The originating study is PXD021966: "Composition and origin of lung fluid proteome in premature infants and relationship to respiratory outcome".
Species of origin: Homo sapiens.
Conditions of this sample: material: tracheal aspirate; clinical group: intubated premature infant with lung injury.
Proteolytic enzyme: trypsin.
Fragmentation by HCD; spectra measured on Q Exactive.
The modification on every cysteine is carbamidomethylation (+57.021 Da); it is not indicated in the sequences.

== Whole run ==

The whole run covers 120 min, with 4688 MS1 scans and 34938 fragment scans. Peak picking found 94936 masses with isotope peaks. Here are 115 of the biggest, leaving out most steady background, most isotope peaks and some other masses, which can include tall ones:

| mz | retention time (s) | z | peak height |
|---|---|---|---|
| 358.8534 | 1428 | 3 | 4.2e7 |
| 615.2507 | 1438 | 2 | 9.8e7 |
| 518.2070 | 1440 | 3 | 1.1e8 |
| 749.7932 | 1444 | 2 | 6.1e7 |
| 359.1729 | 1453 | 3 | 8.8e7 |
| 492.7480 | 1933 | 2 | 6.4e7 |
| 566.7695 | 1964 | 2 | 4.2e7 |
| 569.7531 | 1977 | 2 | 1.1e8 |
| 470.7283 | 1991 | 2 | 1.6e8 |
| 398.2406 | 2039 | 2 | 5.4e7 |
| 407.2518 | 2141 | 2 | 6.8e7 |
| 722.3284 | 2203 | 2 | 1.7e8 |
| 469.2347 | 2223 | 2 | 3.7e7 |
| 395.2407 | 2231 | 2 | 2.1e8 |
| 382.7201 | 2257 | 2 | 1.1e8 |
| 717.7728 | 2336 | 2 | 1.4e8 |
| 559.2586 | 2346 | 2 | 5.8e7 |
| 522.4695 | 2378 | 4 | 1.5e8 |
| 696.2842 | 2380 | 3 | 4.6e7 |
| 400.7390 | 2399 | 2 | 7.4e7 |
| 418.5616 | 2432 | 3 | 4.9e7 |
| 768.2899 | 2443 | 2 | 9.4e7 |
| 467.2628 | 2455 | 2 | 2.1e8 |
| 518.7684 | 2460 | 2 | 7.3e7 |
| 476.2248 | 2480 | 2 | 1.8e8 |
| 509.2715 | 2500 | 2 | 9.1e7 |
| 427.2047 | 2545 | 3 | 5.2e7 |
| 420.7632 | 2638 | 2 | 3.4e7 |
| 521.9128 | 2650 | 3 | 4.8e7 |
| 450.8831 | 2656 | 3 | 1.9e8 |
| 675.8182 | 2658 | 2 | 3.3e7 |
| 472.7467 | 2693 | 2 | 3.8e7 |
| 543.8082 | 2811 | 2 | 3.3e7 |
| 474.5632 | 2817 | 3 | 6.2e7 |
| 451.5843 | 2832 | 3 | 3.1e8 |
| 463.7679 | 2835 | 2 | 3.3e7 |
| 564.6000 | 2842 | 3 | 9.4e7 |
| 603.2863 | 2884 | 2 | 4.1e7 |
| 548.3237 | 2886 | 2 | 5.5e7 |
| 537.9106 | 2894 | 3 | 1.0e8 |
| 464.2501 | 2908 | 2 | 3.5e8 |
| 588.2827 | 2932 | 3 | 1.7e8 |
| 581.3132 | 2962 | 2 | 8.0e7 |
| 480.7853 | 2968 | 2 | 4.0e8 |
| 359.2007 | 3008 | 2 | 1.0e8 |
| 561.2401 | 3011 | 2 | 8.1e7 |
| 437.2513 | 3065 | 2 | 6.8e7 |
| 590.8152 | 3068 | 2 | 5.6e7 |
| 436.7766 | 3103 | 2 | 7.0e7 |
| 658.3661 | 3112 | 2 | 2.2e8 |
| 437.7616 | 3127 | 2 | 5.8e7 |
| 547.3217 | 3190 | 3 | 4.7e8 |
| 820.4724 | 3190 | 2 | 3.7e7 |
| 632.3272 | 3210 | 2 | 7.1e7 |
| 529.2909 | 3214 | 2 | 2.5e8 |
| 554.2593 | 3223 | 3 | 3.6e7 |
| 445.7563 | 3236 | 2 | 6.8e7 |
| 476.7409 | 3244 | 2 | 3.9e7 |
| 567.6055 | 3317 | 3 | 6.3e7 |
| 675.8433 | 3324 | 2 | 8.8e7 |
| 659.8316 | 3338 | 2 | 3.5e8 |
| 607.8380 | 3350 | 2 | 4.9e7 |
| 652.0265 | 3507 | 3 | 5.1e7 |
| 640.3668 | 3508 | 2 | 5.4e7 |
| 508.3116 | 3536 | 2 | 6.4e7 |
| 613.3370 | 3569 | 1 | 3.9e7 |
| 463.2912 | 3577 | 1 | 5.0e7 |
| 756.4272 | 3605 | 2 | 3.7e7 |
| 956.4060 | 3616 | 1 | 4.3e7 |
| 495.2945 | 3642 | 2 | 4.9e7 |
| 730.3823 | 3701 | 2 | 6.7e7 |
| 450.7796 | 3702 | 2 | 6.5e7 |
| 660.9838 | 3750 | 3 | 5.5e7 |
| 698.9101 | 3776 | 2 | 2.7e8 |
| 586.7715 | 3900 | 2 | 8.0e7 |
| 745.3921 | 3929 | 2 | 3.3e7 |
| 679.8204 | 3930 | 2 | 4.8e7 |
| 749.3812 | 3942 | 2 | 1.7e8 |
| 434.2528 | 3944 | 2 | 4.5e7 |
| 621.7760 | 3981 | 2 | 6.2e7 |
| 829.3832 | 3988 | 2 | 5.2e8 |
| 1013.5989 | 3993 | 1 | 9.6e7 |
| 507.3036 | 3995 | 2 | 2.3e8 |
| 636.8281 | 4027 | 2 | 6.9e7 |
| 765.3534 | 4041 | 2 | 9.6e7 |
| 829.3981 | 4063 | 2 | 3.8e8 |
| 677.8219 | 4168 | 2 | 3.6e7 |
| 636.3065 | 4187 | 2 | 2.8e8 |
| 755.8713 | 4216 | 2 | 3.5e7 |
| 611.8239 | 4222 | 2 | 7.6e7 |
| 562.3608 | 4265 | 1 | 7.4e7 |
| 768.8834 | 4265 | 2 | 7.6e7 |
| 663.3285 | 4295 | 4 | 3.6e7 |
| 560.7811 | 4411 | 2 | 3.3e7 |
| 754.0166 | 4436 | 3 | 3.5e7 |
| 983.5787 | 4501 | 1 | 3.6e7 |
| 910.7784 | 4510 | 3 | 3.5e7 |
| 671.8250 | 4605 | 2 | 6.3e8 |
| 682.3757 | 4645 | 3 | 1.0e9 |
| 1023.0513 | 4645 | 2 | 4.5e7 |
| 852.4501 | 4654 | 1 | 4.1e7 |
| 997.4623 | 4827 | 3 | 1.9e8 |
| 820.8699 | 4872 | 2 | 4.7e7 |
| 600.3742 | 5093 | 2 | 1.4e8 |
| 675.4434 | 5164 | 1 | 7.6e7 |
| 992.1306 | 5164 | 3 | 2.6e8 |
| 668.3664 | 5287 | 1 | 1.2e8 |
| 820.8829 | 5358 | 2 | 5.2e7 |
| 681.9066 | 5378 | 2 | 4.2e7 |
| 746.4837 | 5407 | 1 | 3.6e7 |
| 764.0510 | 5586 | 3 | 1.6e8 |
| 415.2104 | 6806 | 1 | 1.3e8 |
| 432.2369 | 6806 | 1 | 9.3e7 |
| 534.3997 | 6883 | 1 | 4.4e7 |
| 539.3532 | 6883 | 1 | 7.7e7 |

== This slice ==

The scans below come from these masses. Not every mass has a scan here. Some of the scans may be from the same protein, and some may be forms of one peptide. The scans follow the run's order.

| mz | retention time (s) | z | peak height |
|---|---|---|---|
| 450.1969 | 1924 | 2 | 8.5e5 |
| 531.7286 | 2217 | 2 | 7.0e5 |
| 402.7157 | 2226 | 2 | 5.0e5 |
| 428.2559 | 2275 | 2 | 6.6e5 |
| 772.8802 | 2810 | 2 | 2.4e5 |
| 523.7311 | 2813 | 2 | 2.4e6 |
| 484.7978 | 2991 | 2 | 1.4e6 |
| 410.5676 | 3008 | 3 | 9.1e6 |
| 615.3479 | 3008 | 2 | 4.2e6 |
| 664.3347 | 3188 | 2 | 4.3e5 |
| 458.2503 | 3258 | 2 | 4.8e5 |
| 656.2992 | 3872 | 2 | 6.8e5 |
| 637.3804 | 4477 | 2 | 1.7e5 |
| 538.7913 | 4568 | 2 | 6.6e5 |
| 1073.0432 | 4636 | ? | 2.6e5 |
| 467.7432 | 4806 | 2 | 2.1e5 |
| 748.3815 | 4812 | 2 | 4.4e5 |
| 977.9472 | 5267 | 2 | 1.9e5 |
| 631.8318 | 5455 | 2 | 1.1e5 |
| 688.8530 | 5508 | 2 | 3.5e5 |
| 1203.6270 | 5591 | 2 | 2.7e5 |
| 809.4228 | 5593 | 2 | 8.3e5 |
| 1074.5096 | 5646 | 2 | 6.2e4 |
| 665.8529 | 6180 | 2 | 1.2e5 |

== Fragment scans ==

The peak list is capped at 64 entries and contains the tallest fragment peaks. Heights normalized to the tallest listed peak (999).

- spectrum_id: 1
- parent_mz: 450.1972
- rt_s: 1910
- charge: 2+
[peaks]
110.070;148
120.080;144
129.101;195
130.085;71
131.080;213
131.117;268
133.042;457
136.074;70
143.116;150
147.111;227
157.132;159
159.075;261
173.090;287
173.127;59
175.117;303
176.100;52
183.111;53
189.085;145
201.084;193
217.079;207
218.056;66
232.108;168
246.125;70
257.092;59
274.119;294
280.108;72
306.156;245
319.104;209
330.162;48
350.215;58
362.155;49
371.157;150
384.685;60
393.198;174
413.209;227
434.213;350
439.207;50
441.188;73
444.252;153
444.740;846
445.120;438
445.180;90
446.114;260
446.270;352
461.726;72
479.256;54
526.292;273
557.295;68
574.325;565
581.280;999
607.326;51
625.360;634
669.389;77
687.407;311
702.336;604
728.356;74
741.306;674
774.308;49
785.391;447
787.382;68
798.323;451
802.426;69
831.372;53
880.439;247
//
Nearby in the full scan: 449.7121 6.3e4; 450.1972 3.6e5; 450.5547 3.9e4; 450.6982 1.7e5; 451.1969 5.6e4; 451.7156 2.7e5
Match: TGCFQMR (0.99)
Assignments: 120.080: imm F; 131.080: a2+; 133.042: imm C(cam); 159.075: b2+; 175.117: y1+; 306.156: y2+; 319.104: b3+; 371.157: y5++; 434.213: y3+; 441.188: prec-H2O++; 581.280: y4+; 741.306: y5+; 798.323: y6+

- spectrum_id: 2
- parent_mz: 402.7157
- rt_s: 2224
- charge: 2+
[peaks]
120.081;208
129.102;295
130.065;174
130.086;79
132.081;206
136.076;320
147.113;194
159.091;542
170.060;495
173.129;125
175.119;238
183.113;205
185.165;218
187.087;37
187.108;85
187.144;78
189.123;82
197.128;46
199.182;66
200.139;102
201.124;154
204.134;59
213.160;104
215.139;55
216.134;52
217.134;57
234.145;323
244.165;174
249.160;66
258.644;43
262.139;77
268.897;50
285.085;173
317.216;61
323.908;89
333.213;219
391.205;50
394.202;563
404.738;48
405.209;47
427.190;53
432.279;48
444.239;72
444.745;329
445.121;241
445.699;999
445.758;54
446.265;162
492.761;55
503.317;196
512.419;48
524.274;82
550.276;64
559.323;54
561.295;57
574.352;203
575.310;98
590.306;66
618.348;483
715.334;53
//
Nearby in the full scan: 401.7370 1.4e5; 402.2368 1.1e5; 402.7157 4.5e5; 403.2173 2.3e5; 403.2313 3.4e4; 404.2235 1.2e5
Match: WDAVVSK (0.99)
Assignments: 129.102: y1-H2O+; 130.086: y1-NH3+; 147.113: y1+; 159.091: imm W; 216.134: y2-H2O+; 234.145: y2+; 333.213: y3+; 394.202: prec-NH3++; 432.279: y4+; 503.317: y5+; 618.348: y6+

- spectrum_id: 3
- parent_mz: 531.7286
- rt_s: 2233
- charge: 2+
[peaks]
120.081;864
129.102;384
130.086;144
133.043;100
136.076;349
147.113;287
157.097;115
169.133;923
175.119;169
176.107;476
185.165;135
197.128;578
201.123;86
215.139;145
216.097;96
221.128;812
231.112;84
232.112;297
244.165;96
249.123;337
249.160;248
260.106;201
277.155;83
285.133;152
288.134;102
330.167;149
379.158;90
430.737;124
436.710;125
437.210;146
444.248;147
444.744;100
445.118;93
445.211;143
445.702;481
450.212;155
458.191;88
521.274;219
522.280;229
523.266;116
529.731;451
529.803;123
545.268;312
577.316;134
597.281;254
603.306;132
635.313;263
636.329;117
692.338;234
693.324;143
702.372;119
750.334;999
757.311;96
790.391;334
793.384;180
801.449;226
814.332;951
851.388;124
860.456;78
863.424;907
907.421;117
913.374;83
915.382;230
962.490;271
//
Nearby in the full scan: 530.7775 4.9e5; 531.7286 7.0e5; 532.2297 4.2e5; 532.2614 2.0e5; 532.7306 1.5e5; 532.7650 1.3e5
Match: FTGCFQM(+15.99)R (0.99)
Assignments: 120.081: imm F; 133.043: imm C(cam); 175.119: y1+; 221.128: a2+; 231.112: b2-H2O+; 249.123: b2+; 288.134: b3-H2O+; 379.158: y5++; 450.212: y3+; 458.191: y7++; 597.281: y4+; 750.334: y6-CH4SO+; 757.311: y5+; 814.332: y6+; 915.382: y7+

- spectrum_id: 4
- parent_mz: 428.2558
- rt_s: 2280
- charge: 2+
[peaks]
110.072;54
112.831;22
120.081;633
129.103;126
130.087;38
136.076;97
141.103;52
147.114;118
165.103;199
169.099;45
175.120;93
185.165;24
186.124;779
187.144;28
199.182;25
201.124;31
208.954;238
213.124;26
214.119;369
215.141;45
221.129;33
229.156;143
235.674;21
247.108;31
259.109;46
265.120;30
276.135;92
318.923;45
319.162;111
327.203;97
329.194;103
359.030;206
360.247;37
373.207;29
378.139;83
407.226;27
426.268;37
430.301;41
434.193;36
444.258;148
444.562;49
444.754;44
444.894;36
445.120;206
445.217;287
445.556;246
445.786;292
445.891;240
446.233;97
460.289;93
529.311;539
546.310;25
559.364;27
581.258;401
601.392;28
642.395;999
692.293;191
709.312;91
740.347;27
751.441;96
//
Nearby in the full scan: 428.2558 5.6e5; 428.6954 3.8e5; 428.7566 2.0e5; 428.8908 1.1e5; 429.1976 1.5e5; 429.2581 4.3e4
Match: NVITVGPR (0.85); or other (0.15)
Assignments: 175.120: y1+; 186.124: a2+; 214.119: b2+; 327.203: b3+; 329.194: y3+; 529.311: y5+; 642.395: y6+

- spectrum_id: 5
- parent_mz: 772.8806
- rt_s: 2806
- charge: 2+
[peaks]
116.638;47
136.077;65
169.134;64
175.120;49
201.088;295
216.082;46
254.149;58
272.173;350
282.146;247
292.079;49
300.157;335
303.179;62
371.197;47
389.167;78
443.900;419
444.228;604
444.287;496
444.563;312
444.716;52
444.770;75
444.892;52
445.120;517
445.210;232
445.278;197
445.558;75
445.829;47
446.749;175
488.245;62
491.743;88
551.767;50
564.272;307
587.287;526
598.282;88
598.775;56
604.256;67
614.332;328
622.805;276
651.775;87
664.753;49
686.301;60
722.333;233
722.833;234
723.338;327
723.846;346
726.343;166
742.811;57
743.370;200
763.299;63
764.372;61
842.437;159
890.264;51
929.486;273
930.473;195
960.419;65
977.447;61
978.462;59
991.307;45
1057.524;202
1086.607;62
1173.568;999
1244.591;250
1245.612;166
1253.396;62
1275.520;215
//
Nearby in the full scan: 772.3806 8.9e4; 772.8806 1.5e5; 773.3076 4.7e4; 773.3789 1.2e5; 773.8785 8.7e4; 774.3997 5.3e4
Match: SSVDVQSVEPVDQR (0.90)
Assignments: 175.120: y1+; 303.179: y2+; 389.167: b4+; 598.282: b6-H2O+; 614.332: y5+; 686.301: b7-NH3+; 726.343: y6-NH3+; 743.370: y6+; 764.372: prec-NH3++; 842.437: y7+; 929.486: y8+; 1057.524: y9+

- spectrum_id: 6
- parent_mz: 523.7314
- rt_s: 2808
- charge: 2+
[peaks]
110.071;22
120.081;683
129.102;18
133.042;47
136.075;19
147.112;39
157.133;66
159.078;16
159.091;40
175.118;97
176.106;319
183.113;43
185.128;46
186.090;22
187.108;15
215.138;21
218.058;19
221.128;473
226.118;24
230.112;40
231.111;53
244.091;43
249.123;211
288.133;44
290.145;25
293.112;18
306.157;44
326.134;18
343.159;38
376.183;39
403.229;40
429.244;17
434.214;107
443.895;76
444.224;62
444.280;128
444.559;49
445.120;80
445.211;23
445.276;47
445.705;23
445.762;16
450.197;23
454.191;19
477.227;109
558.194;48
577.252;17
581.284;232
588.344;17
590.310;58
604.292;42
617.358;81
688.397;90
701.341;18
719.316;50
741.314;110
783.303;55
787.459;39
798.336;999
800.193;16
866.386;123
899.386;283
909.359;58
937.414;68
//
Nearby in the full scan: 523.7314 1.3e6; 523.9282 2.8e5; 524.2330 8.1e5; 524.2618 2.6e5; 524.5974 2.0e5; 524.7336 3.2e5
Relative to scan 3, this peptide measures about 15.99 Da lighter. The peaks in common include scan 3's b2+ and y1+. Moved by the same mass, divided by the ion's charge: that scan's y3+ to 434.214, y4+ to 581.284, y6+ to 798.336, y7+ to 899.386, y7++ to 450.197.
Match: FTGCFQMR (0.99)
Assignments: 120.081: imm F; 133.042: imm C(cam); 159.078: internal TG; 175.118: y1+; 218.058: internal GC; 221.128: a2+; 231.111: b2-H2O+; 249.123: b2+; 288.133: b3-H2O+; 306.157: y2+; 434.214: y3+; 450.197: y7++; 581.284: y4+; 741.314: b6+; 798.336: y6+; 899.386: y7+
Likely co-fragmented peptide: GHEM(+15.99)SPQVATLIDR, 3+, precursor 523.93. Ions: 290.145: y2+; 403.229: y3+; 558.194: b5+; 617.358: y5+; 688.397: y6+; 783.303: b7+; 787.459: y7+

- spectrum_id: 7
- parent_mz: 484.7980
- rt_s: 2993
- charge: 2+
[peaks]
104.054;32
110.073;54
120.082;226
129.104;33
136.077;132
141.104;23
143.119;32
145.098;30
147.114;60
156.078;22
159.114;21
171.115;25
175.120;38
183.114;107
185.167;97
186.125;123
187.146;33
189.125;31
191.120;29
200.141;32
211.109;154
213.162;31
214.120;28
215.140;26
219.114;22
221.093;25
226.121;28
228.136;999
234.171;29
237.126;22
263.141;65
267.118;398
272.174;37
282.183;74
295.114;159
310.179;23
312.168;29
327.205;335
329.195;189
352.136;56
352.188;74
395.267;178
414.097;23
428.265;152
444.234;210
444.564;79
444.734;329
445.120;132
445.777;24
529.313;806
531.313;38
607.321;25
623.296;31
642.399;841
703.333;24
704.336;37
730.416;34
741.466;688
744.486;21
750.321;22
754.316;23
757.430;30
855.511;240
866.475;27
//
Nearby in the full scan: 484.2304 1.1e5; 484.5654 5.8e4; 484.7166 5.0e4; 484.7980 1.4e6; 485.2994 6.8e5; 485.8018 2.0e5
Against scan 4, this peptide measures about 113.08 Da heavier. Recurring here: scan 4's y1+, y3+, y5+ and y6+. Moved by the same mass: that scan's b2+ to 327.205 (b3+ here).
Match: LNVITVGPR (0.99)
Assignments: 175.120: y1+; 185.167: internal VI-CO; 186.125: internal NV-CO; 187.146: internal IT-CO; 200.141: a2+; 211.109: b2-NH3+; 213.162: internal VI; 214.120: internal NV; 215.140: internal IT; 228.136: b2+; 272.174: y2+; 310.179: b3-NH3+; 312.168: y3-NH3+; 327.205: b3+; 329.195: y3+; 428.265: y4+; 529.313: y5+; 642.399: y6+; 741.466: y7+; 855.511: y8+

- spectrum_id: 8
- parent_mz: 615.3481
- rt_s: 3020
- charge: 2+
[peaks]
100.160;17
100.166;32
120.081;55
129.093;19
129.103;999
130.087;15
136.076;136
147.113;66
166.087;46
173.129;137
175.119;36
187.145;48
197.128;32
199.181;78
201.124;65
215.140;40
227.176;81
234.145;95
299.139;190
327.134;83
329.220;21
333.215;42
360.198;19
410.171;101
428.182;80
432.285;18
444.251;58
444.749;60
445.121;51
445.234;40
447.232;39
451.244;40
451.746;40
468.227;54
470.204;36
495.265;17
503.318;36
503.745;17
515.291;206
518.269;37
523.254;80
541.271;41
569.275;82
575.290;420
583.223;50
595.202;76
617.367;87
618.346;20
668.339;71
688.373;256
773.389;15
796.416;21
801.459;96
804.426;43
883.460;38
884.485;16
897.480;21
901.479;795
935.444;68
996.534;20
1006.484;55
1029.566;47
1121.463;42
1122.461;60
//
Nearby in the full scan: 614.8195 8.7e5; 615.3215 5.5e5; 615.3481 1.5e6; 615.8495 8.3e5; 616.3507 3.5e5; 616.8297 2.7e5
Against scan 2, this peptide measures about 425.26 Da heavier. The peaks in common include that scan's y1+, y2+, y3+, y4+, y5+ and y6+.
Match: SLKPWDAVVSK (0.99)
Assignments: 129.103: y1-H2O+; 130.087: y1-NH3+; 147.113: y1+; 173.129: a2+; 201.124: b2+; 234.145: y2+; 329.220: b3+; 333.215: y3+; 432.285: y4+; 451.244: y8++; 451.746: y8++ isotope; 470.204: internal PWDA; 503.318: y5+; 515.291: y9++; 569.275: internal PWDAV; 618.346: y6+; 668.339: internal PWDAVV; 804.426: y7+; 883.460: y8-H2O+; 897.480: b8+; 901.479: y8+; 1029.566: y9+

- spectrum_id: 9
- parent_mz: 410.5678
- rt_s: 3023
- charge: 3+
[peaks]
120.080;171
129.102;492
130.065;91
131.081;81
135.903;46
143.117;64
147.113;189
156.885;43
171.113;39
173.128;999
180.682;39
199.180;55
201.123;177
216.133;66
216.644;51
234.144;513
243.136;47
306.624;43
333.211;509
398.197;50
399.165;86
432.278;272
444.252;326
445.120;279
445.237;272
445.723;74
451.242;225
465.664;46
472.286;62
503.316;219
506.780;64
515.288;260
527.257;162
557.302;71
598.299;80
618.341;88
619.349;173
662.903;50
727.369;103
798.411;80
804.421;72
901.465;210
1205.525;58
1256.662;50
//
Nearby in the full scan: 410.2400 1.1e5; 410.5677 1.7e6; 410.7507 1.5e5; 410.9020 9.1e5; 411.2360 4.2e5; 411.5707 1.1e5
The same neutral mass as scan 8, in a different charge state and at about the same time. The peaks in common include scan 8's y3+, y4+, y5+, y6+, y7+, y8+, y8++ and y9++.
Match: SLKPWDAVVSK (0.99)
Assignments: 129.102: y1-H2O+; 143.117: internal AV-CO; 147.113: y1+; 171.113: internal AV; 173.128: a2+; 201.123: b2+; 216.133: y2-H2O+; 216.644: y4++; 234.144: y2+; 333.211: y3+; 399.165: internal PWD; 432.278: y4+; 451.242: y8++; 503.316: y5+; 506.780: y9-NH3++; 515.288: y9++; 527.257: internal KPWD; 618.341: y6+; 727.369: b6+; 798.411: b7+; 804.421: y7+; 901.465: y8+

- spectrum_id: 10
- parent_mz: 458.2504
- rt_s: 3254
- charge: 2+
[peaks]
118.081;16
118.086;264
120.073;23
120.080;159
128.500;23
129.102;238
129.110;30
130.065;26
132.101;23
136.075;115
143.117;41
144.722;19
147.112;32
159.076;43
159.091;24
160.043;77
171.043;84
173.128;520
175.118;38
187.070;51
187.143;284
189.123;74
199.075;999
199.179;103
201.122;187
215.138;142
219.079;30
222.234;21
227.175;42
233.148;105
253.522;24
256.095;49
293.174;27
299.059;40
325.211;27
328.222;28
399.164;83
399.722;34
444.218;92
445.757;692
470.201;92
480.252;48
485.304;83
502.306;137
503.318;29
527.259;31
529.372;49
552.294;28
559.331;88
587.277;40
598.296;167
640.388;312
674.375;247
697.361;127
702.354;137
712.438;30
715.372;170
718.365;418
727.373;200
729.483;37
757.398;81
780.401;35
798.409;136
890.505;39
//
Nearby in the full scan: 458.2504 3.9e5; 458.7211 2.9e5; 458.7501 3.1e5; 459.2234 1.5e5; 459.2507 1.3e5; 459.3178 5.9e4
Against scan 9, this peptide measures about 314.20 Da lighter. Recurring here: scan 9's b2+, b6+ and b7+. Shifted by that mass: scan 9's y4+ to 118.086 (y1+ here), y5+ to 189.123 (y2+ here), y8+ to 587.277 (y5+ here).
Match: SLKPWDAV (0.90)
Assignments: 118.086: y1+; 159.091: imm W; 173.128: a2+; 189.123: y2+; 201.122: b2+; 399.164: internal PWD; 470.201: internal PWDA; 527.259: internal KPWD; 587.277: y5+; 697.361: y6-H2O+; 715.372: y6+; 727.373: b6+; 780.401: b7-H2O+; 798.409: b7+

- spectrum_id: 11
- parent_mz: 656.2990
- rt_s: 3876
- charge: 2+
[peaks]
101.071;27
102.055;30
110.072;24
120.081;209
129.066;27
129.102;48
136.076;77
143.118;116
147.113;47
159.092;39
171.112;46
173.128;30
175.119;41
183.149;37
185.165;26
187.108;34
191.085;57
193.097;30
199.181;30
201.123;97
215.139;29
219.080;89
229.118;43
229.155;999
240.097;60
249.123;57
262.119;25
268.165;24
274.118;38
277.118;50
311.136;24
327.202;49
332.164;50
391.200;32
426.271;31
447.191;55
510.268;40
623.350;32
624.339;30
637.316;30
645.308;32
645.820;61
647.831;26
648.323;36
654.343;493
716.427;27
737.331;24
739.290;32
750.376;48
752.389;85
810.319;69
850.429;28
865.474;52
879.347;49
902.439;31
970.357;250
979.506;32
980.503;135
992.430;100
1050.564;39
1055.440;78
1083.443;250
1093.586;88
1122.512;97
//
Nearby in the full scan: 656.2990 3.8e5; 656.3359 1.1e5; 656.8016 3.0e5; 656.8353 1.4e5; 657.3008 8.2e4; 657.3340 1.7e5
Match: DLEEDHACIPI (0.98)
Assignments: 102.055: imm E; 110.072: imm H; 201.123: a2+; 229.118: b2+; 229.155: y2+; 739.290: b6+; 810.319: b7+; 970.357: b8+; 1055.440: a9+; 1083.443: b9+

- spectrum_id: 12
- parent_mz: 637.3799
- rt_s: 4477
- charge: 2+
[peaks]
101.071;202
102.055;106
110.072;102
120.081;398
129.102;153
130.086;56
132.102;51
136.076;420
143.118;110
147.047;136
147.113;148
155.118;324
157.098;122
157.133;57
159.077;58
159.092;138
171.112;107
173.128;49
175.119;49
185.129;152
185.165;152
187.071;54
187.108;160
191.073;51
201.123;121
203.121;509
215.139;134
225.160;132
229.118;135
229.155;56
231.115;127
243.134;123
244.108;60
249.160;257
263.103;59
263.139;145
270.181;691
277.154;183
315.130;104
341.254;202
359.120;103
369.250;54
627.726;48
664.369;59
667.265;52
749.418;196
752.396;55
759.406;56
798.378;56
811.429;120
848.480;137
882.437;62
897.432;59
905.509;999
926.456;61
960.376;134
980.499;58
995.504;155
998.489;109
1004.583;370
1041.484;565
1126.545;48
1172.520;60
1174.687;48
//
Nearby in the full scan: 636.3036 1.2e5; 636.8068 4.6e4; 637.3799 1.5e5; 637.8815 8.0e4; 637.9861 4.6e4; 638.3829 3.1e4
Match: VGLVGVDQFLVK (0.99)
Assignments: 101.071: imm Q; 120.081: imm F; 129.102: a2+; 130.086: y1-NH3+; 147.113: y1+; 157.098: b2+; 229.155: y2-NH3+; 270.181: b3+; 341.254: y3-H2O+; 369.250: b4+; 749.418: y6+; 848.480: y7+; 905.509: y8+; 1004.583: y9+; 1174.687: y11+

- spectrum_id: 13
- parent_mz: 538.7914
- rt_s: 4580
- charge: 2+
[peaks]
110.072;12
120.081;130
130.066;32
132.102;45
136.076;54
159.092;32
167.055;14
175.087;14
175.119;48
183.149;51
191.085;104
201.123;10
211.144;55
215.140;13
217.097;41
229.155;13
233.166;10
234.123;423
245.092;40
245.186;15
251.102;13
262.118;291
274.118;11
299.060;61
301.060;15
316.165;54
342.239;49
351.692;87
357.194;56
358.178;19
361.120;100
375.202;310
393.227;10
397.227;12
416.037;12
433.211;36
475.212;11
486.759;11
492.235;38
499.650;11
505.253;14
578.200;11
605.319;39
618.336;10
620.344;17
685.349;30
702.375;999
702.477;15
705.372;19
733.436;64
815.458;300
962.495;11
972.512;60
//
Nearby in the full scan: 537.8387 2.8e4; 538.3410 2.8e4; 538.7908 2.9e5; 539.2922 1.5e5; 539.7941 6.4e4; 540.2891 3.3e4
Match: NFLPLWMR (0.99)
Assignments: 120.081: imm F; 159.092: imm W; 175.119: y1+; 183.149: internal LP-CO; 211.144: internal LP; 234.123: a2+; 245.092: b2-NH3+; 262.118: b2+; 351.692: y5++; 357.194: b3-H2O+; 358.178: b3-NH3+; 375.202: b3+; 475.212: y3-NH3+; 492.235: y3+; 605.319: y4+; 685.349: y5-NH3+; 702.375: y5+; 815.458: y6+

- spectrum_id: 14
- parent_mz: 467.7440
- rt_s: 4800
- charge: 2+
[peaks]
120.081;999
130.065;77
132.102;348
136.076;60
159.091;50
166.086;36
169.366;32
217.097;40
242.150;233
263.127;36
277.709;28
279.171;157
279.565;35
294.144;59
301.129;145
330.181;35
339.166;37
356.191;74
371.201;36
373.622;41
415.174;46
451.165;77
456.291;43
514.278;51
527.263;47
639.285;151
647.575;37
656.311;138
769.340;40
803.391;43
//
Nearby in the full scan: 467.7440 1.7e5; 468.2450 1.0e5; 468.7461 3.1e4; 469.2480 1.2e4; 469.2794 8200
Match: LQNWNFL (0.90)
Assignments: 120.081: imm F; 132.102: y1+; 159.091: imm W; 242.150: b2+; 279.171: y2+; 301.129: internal NW; 339.166: b3-NH3+; 356.191: b3+; 415.174: internal NWN; 639.285: b5-NH3+; 656.311: b5+; 803.391: b6+

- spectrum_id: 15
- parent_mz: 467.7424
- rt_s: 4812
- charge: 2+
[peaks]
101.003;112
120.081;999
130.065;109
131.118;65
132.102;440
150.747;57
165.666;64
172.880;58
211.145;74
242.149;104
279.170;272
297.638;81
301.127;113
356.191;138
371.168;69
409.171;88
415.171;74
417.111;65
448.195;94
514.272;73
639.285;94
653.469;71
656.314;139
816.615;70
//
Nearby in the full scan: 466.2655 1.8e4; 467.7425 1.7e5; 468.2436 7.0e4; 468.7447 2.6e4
The same precursor as scan 14 and at about the same time. Shared peaks include scan 14's b2+, b3+, b5+, y1+ and y2+.
Match: LQNWNFL (0.95)
Assignments: 120.081: imm F; 132.102: y1+; 242.149: b2+; 279.170: y2+; 301.127: internal NW; 356.191: b3+; 415.171: internal NWN; 448.195: internal WNF; 639.285: b5-NH3+; 656.314: b5+

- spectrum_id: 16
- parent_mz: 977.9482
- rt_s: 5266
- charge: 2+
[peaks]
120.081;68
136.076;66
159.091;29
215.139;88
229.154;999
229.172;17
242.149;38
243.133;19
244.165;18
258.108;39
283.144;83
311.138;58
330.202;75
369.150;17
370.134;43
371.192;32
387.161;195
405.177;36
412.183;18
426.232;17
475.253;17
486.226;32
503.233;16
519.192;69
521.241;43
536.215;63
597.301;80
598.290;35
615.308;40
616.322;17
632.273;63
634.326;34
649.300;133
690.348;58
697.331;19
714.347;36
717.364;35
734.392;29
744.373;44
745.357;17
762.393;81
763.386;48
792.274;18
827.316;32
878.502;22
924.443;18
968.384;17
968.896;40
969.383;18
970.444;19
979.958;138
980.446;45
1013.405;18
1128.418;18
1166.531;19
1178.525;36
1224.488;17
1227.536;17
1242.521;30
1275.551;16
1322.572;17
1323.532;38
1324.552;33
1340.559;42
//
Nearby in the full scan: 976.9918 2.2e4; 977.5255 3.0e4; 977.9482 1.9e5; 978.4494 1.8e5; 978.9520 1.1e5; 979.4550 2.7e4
Match: FYTEDGNWDLVGNNTPI (0.99)
Assignments: 120.081: imm F; 136.076: imm Y; 159.091: imm W; 229.154: y2+; 283.144: a2+; 311.138: b2+; 330.202: y3+; 387.161: internal GNNT; 412.183: b3+; 426.232: y4-H2O+; 597.301: y6-H2O+; 598.290: y6-NH3+; 615.308: y6+; 827.316: b7+; 1013.405: b8+; 1128.418: b9+; 1224.488: b10-NH3+; 1322.572: b11-H2O+; 1323.532: b11-NH3+; 1340.559: b11+

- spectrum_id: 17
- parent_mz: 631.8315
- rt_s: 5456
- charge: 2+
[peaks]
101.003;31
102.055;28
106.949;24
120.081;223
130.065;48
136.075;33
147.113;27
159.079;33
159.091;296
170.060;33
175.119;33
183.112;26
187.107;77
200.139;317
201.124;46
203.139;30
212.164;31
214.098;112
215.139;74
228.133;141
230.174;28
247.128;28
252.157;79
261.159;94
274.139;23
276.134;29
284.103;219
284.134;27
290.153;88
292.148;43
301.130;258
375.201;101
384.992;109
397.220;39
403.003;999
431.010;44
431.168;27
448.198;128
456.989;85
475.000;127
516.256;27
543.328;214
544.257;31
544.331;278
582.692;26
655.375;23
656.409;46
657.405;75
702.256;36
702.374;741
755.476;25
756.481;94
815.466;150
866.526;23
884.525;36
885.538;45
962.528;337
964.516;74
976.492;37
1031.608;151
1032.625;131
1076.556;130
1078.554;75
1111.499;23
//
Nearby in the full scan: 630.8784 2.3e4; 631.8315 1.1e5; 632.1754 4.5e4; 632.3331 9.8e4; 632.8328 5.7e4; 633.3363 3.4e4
Against scan 13, the neutral mass is about 186.08 Da heavier. Recurring here: that scan's y1+, y5+ and y6+. Shifted by that mass: scan 13's b2+ to 448.198 (b3+ here).
Match: WNFLPLWMR (0.99)
Assignments: 120.081: imm F; 159.091: imm W; 175.119: y1+; 284.103: b2-NH3+; 301.130: b2+; 375.201: internal NFL; 397.220: internal PLW; 431.168: b3-NH3+; 448.198: b3+; 544.257: b4-NH3+; 702.374: y5+; 815.466: y6+; 962.528: y7+

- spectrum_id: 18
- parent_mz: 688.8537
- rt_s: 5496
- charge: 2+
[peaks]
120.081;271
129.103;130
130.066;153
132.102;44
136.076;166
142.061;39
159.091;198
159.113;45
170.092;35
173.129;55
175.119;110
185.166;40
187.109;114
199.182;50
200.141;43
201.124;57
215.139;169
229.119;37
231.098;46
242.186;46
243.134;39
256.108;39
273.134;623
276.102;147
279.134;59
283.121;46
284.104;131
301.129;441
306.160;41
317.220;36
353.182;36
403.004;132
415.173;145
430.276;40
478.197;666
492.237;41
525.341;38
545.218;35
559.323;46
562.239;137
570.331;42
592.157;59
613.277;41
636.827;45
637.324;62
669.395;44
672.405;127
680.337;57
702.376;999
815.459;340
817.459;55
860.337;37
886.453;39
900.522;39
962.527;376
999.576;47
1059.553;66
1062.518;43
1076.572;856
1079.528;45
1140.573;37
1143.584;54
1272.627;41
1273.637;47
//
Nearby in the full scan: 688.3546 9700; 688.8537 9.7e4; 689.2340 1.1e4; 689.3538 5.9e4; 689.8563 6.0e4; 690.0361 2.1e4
Relative to scan 17, the neutral mass is about 114.04 Da heavier. Recurring here: that scan's y1+, y5+, y6+ and y7+. Moved by the same mass: that scan's b2+ to 415.173 (b3+ here), b3+ to 562.239 (b4+ here).
Match: NWNFLPLWMR (0.99)
Assignments: 120.081: imm F; 159.091: imm W; 175.119: y1+; 273.134: a2+; 283.121: b2-H2O+; 284.104: b2-NH3+; 301.129: b2+; 306.160: y2+; 415.173: b3+; 492.237: y3+; 545.218: b4-NH3+; 562.239: b4+; 680.337: prec-NH3++; 702.376: y5+; 815.459: y6+; 962.527: y7+; 1059.553: y8-NH3+; 1076.572: y8+

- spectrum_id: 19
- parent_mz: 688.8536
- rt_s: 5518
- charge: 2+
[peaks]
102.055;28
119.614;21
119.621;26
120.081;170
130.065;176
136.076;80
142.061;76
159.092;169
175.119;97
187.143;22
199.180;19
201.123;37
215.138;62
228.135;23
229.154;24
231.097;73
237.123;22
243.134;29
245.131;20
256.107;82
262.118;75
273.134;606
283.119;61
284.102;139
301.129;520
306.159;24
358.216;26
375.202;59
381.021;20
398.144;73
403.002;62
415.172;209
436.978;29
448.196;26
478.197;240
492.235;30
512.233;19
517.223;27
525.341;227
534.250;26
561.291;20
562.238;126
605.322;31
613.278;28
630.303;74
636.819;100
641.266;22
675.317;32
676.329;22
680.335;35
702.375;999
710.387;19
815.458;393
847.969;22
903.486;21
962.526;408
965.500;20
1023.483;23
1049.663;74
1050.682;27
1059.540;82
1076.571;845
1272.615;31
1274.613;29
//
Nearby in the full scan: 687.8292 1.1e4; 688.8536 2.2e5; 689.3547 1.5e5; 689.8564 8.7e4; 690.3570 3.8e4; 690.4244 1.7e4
Same precursor as scan 18 and at about the same time. The peaks in common include that scan's b4+, y1+, y2+, y3+, y5+, y6+, y7+ and y8+.
Match: NWNFLPLWMR (0.99)
Assignments: 120.081: imm F; 159.092: imm W; 175.119: y1+; 262.118: internal NF; 273.134: a2+; 283.119: b2-H2O+; 284.102: b2-NH3+; 301.129: b2+; 306.159: y2+; 375.202: internal NFL; 398.144: b3-NH3+; 415.172: b3+; 448.196: internal WNF; 492.235: y3+; 562.238: b4+; 605.322: y4+; 675.317: b5+; 680.335: prec-NH3++; 702.375: y5+; 815.458: y6+; 962.526: y7+; 1059.540: y8-NH3+; 1076.571: y8+

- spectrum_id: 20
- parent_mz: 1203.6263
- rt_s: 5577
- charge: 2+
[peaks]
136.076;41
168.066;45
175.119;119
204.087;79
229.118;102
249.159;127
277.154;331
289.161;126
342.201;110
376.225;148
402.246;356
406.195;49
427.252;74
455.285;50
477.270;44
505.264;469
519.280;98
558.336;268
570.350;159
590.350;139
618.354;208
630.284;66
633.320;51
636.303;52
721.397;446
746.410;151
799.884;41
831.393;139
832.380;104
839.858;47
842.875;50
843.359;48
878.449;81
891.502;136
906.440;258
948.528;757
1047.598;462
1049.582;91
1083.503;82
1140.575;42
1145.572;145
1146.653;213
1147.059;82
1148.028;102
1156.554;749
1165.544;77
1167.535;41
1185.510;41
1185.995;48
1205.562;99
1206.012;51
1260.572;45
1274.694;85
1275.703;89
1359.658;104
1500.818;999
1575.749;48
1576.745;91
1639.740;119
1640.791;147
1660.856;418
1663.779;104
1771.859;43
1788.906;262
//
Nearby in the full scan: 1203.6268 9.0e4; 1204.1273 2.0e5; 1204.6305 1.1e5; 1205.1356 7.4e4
Match: YLVEIQCPEQVVGGIYGVLNR (0.99)
Assignments: 136.076: imm Y; 175.119: y1+; 229.118: internal VE; 249.159: a2+; 277.154: b2+; 289.161: y2+; 342.201: internal LVE; 376.225: b3+; 402.246: y3+; 455.285: internal LVEI; 477.270: a4+; 505.264: b4+; 558.336: y5+; 590.350: a5+; 618.354: b5+; 721.397: y6+; 746.410: b6+; 878.449: a7+; 891.502: y8+; 906.440: b7+; 948.528: y9+; 1047.598: y10+; 1146.653: y11+; 1260.572: b10+; 1359.658: b11+; 1500.818: y14+; 1660.856: y15+; 1771.859: y16-NH3+; 1788.906: y16+

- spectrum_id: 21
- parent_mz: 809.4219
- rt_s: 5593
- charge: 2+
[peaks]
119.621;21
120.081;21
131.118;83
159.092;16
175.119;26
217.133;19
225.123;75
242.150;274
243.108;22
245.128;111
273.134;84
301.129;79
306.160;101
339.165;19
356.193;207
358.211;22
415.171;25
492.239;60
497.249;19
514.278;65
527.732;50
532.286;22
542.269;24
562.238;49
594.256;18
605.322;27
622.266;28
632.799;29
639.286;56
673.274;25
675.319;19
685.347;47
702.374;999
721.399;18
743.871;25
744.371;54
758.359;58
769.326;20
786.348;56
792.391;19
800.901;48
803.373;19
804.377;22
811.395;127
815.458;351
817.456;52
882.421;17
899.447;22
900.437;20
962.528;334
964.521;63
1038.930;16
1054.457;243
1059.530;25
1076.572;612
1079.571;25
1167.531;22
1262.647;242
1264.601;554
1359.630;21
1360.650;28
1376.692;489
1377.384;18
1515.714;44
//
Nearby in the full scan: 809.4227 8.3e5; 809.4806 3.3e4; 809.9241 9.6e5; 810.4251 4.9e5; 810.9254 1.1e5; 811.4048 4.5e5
Relative to scan 18, this peptide measures about 241.14 Da heavier. The peaks in common include that scan's y1+, y2+, y3+, y5+, y6+, y7+ and y8+. Moved by the same mass: scan 18's b2+ to 542.269 (b4+ here), b4+ to 803.373 (b6+ here).
Match: LQNWNFLPLWMR (0.99)
Assignments: 120.081: imm F; 159.092: imm W; 175.119: y1+; 225.123: b2-NH3+; 242.150: b2+; 243.108: internal QN; 273.134: internal NW-CO; 301.129: internal NW; 306.160: y2+; 339.165: b3-NH3+; 356.193: b3+; 358.211: internal FLP; 415.171: internal NWN; 492.239: y3+; 514.278: a4+; 542.269: b4+; 562.238: internal NWNF; 605.322: y4+; 639.286: b5-NH3+; 685.347: y5-NH3+; 702.374: y5+; 744.371: y11-NH3++; 786.348: b6-NH3+; 800.901: prec-NH3++; 803.373: b6+; 815.458: y6+; 899.447: b7-NH3+; 962.528: y7+; 1076.572: y8+; 1262.647: y9+; 1376.692: y10+

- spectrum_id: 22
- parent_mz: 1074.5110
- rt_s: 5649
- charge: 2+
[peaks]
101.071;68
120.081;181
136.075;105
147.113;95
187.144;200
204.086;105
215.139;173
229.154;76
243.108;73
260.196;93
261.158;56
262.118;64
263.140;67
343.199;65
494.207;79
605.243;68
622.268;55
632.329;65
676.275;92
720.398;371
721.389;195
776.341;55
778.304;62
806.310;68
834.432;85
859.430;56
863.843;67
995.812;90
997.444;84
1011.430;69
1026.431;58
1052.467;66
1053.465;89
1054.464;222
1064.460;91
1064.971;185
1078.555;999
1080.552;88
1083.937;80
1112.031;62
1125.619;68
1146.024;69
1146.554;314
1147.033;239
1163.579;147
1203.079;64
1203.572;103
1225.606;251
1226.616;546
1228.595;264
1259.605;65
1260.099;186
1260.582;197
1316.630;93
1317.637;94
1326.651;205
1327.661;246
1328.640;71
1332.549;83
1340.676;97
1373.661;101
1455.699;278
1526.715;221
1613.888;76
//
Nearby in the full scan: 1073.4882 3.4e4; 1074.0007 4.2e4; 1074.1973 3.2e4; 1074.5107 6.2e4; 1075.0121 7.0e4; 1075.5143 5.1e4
Match: MTFNQAETFPFNPFDLTK (0.99)
Assignments: 101.071: imm Q; 120.081: imm F; 147.113: y1+; 494.207: b4+; 605.243: b5-NH3+; 622.268: b5+; 676.275: b6-NH3+; 720.398: y6+; 834.432: y7+; 1052.467: b9-H2O+; 1078.555: y9+; 1225.606: y10+; 1326.651: y11+; 1327.661: y11+ isotope; 1455.699: y12+

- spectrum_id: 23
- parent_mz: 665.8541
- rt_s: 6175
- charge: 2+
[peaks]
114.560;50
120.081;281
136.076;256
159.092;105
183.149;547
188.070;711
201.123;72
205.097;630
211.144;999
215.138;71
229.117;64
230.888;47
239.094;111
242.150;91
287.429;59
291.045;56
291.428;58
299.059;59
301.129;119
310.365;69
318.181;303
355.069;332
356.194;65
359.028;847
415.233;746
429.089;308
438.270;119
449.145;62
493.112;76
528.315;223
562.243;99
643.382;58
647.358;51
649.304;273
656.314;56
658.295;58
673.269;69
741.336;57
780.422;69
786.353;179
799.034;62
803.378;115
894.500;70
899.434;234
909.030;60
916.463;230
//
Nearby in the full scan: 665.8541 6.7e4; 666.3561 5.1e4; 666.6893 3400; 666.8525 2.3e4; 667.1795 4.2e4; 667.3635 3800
Relative to scan 21, the neutral mass is about 287.14 Da lighter. The peaks in common include scan 21's b2+, b3+ and b6+. Moved by the same mass: that scan's y3+ to 205.097 (y1+ here), y4+ to 318.181 (y2+ here), y5+ to 415.233 (y3+ here), y6+ to 528.315 (y4+ here).
Match: LQNWNFLPLW (0.99)
Assignments: 120.081: imm F; 159.092: imm W; 205.097: y1+; 242.150: b2+; 318.181: y2+; 356.194: b3+; 415.233: y3+; 528.315: y4+; 562.243: internal NWNF; 656.314: b5+; 786.353: b6-NH3+; 803.378: b6+; 899.434: b7-NH3+; 916.463: b7+

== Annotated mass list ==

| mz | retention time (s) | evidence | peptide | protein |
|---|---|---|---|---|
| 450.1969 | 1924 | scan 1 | TGCFQMR | SLC34A2 |
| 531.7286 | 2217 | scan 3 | FTGCFQM(+15.99)R | SLC34A2 |
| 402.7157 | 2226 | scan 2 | WDAVVSK | SLC34A2 |
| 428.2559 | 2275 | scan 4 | NVITVGPR | CAT |
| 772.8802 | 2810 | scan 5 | SSVDVQSVEPVDQR | MVP |
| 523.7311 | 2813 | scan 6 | FTGCFQMR | SLC34A2 |
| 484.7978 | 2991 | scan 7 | LNVITVGPR | CAT |
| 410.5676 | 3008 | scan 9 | SLKPWDAVVSK | SLC34A2 |
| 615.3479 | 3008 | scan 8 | SLKPWDAVVSK | SLC34A2 |
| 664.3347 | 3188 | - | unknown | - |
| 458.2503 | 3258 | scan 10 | SLKPWDAV | SLC34A2 |
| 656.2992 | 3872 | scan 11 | DLEEDHACIPI | EEF2 |
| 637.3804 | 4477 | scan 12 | VGLVGVDQFLVK | EEF2 |
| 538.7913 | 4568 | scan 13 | NFLPLWMR | SLC34A2 |
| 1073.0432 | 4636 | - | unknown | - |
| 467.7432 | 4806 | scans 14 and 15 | LQNWNFL | SLC34A2 |
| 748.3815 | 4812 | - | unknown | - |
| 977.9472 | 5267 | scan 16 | FYTEDGNWDLVGNNTPI | CAT |
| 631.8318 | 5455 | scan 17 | WNFLPLWMR | SLC34A2 |
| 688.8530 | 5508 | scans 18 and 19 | NWNFLPLWMR | SLC34A2 |
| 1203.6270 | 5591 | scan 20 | YLVEIQCPEQVVGGIYGVLNR | EEF2 |
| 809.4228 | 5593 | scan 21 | LQNWNFLPLWMR | SLC34A2 |
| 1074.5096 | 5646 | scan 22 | MTFNQAETFPFNPFDLTK | CAT |
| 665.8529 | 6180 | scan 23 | LQNWNFLPLW | SLC34A2 |

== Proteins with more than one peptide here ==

- Scans 1, 2, 3, 6, 8, 9, 10, 13, 14, 15, 17, 18, 19, 21 and 23: 11 peptides of Sodium-dependent phosphate transport protein 2B (SLC34A2, O95436). These scans cover residues 587-617 of its 690 residues.
- Scans 4, 7, 16 and 22: 4 peptides of Catalase (CAT, P04040). These scans cover residues 39-47, 136-152 and 284-301 of its 527 residues.
- Scans 11, 12 and 20: 3 peptides of Elongation factor 2 (EEF2, P13639). These scans cover residues 470-481, 560-570 and 745-765 of its 858 residues.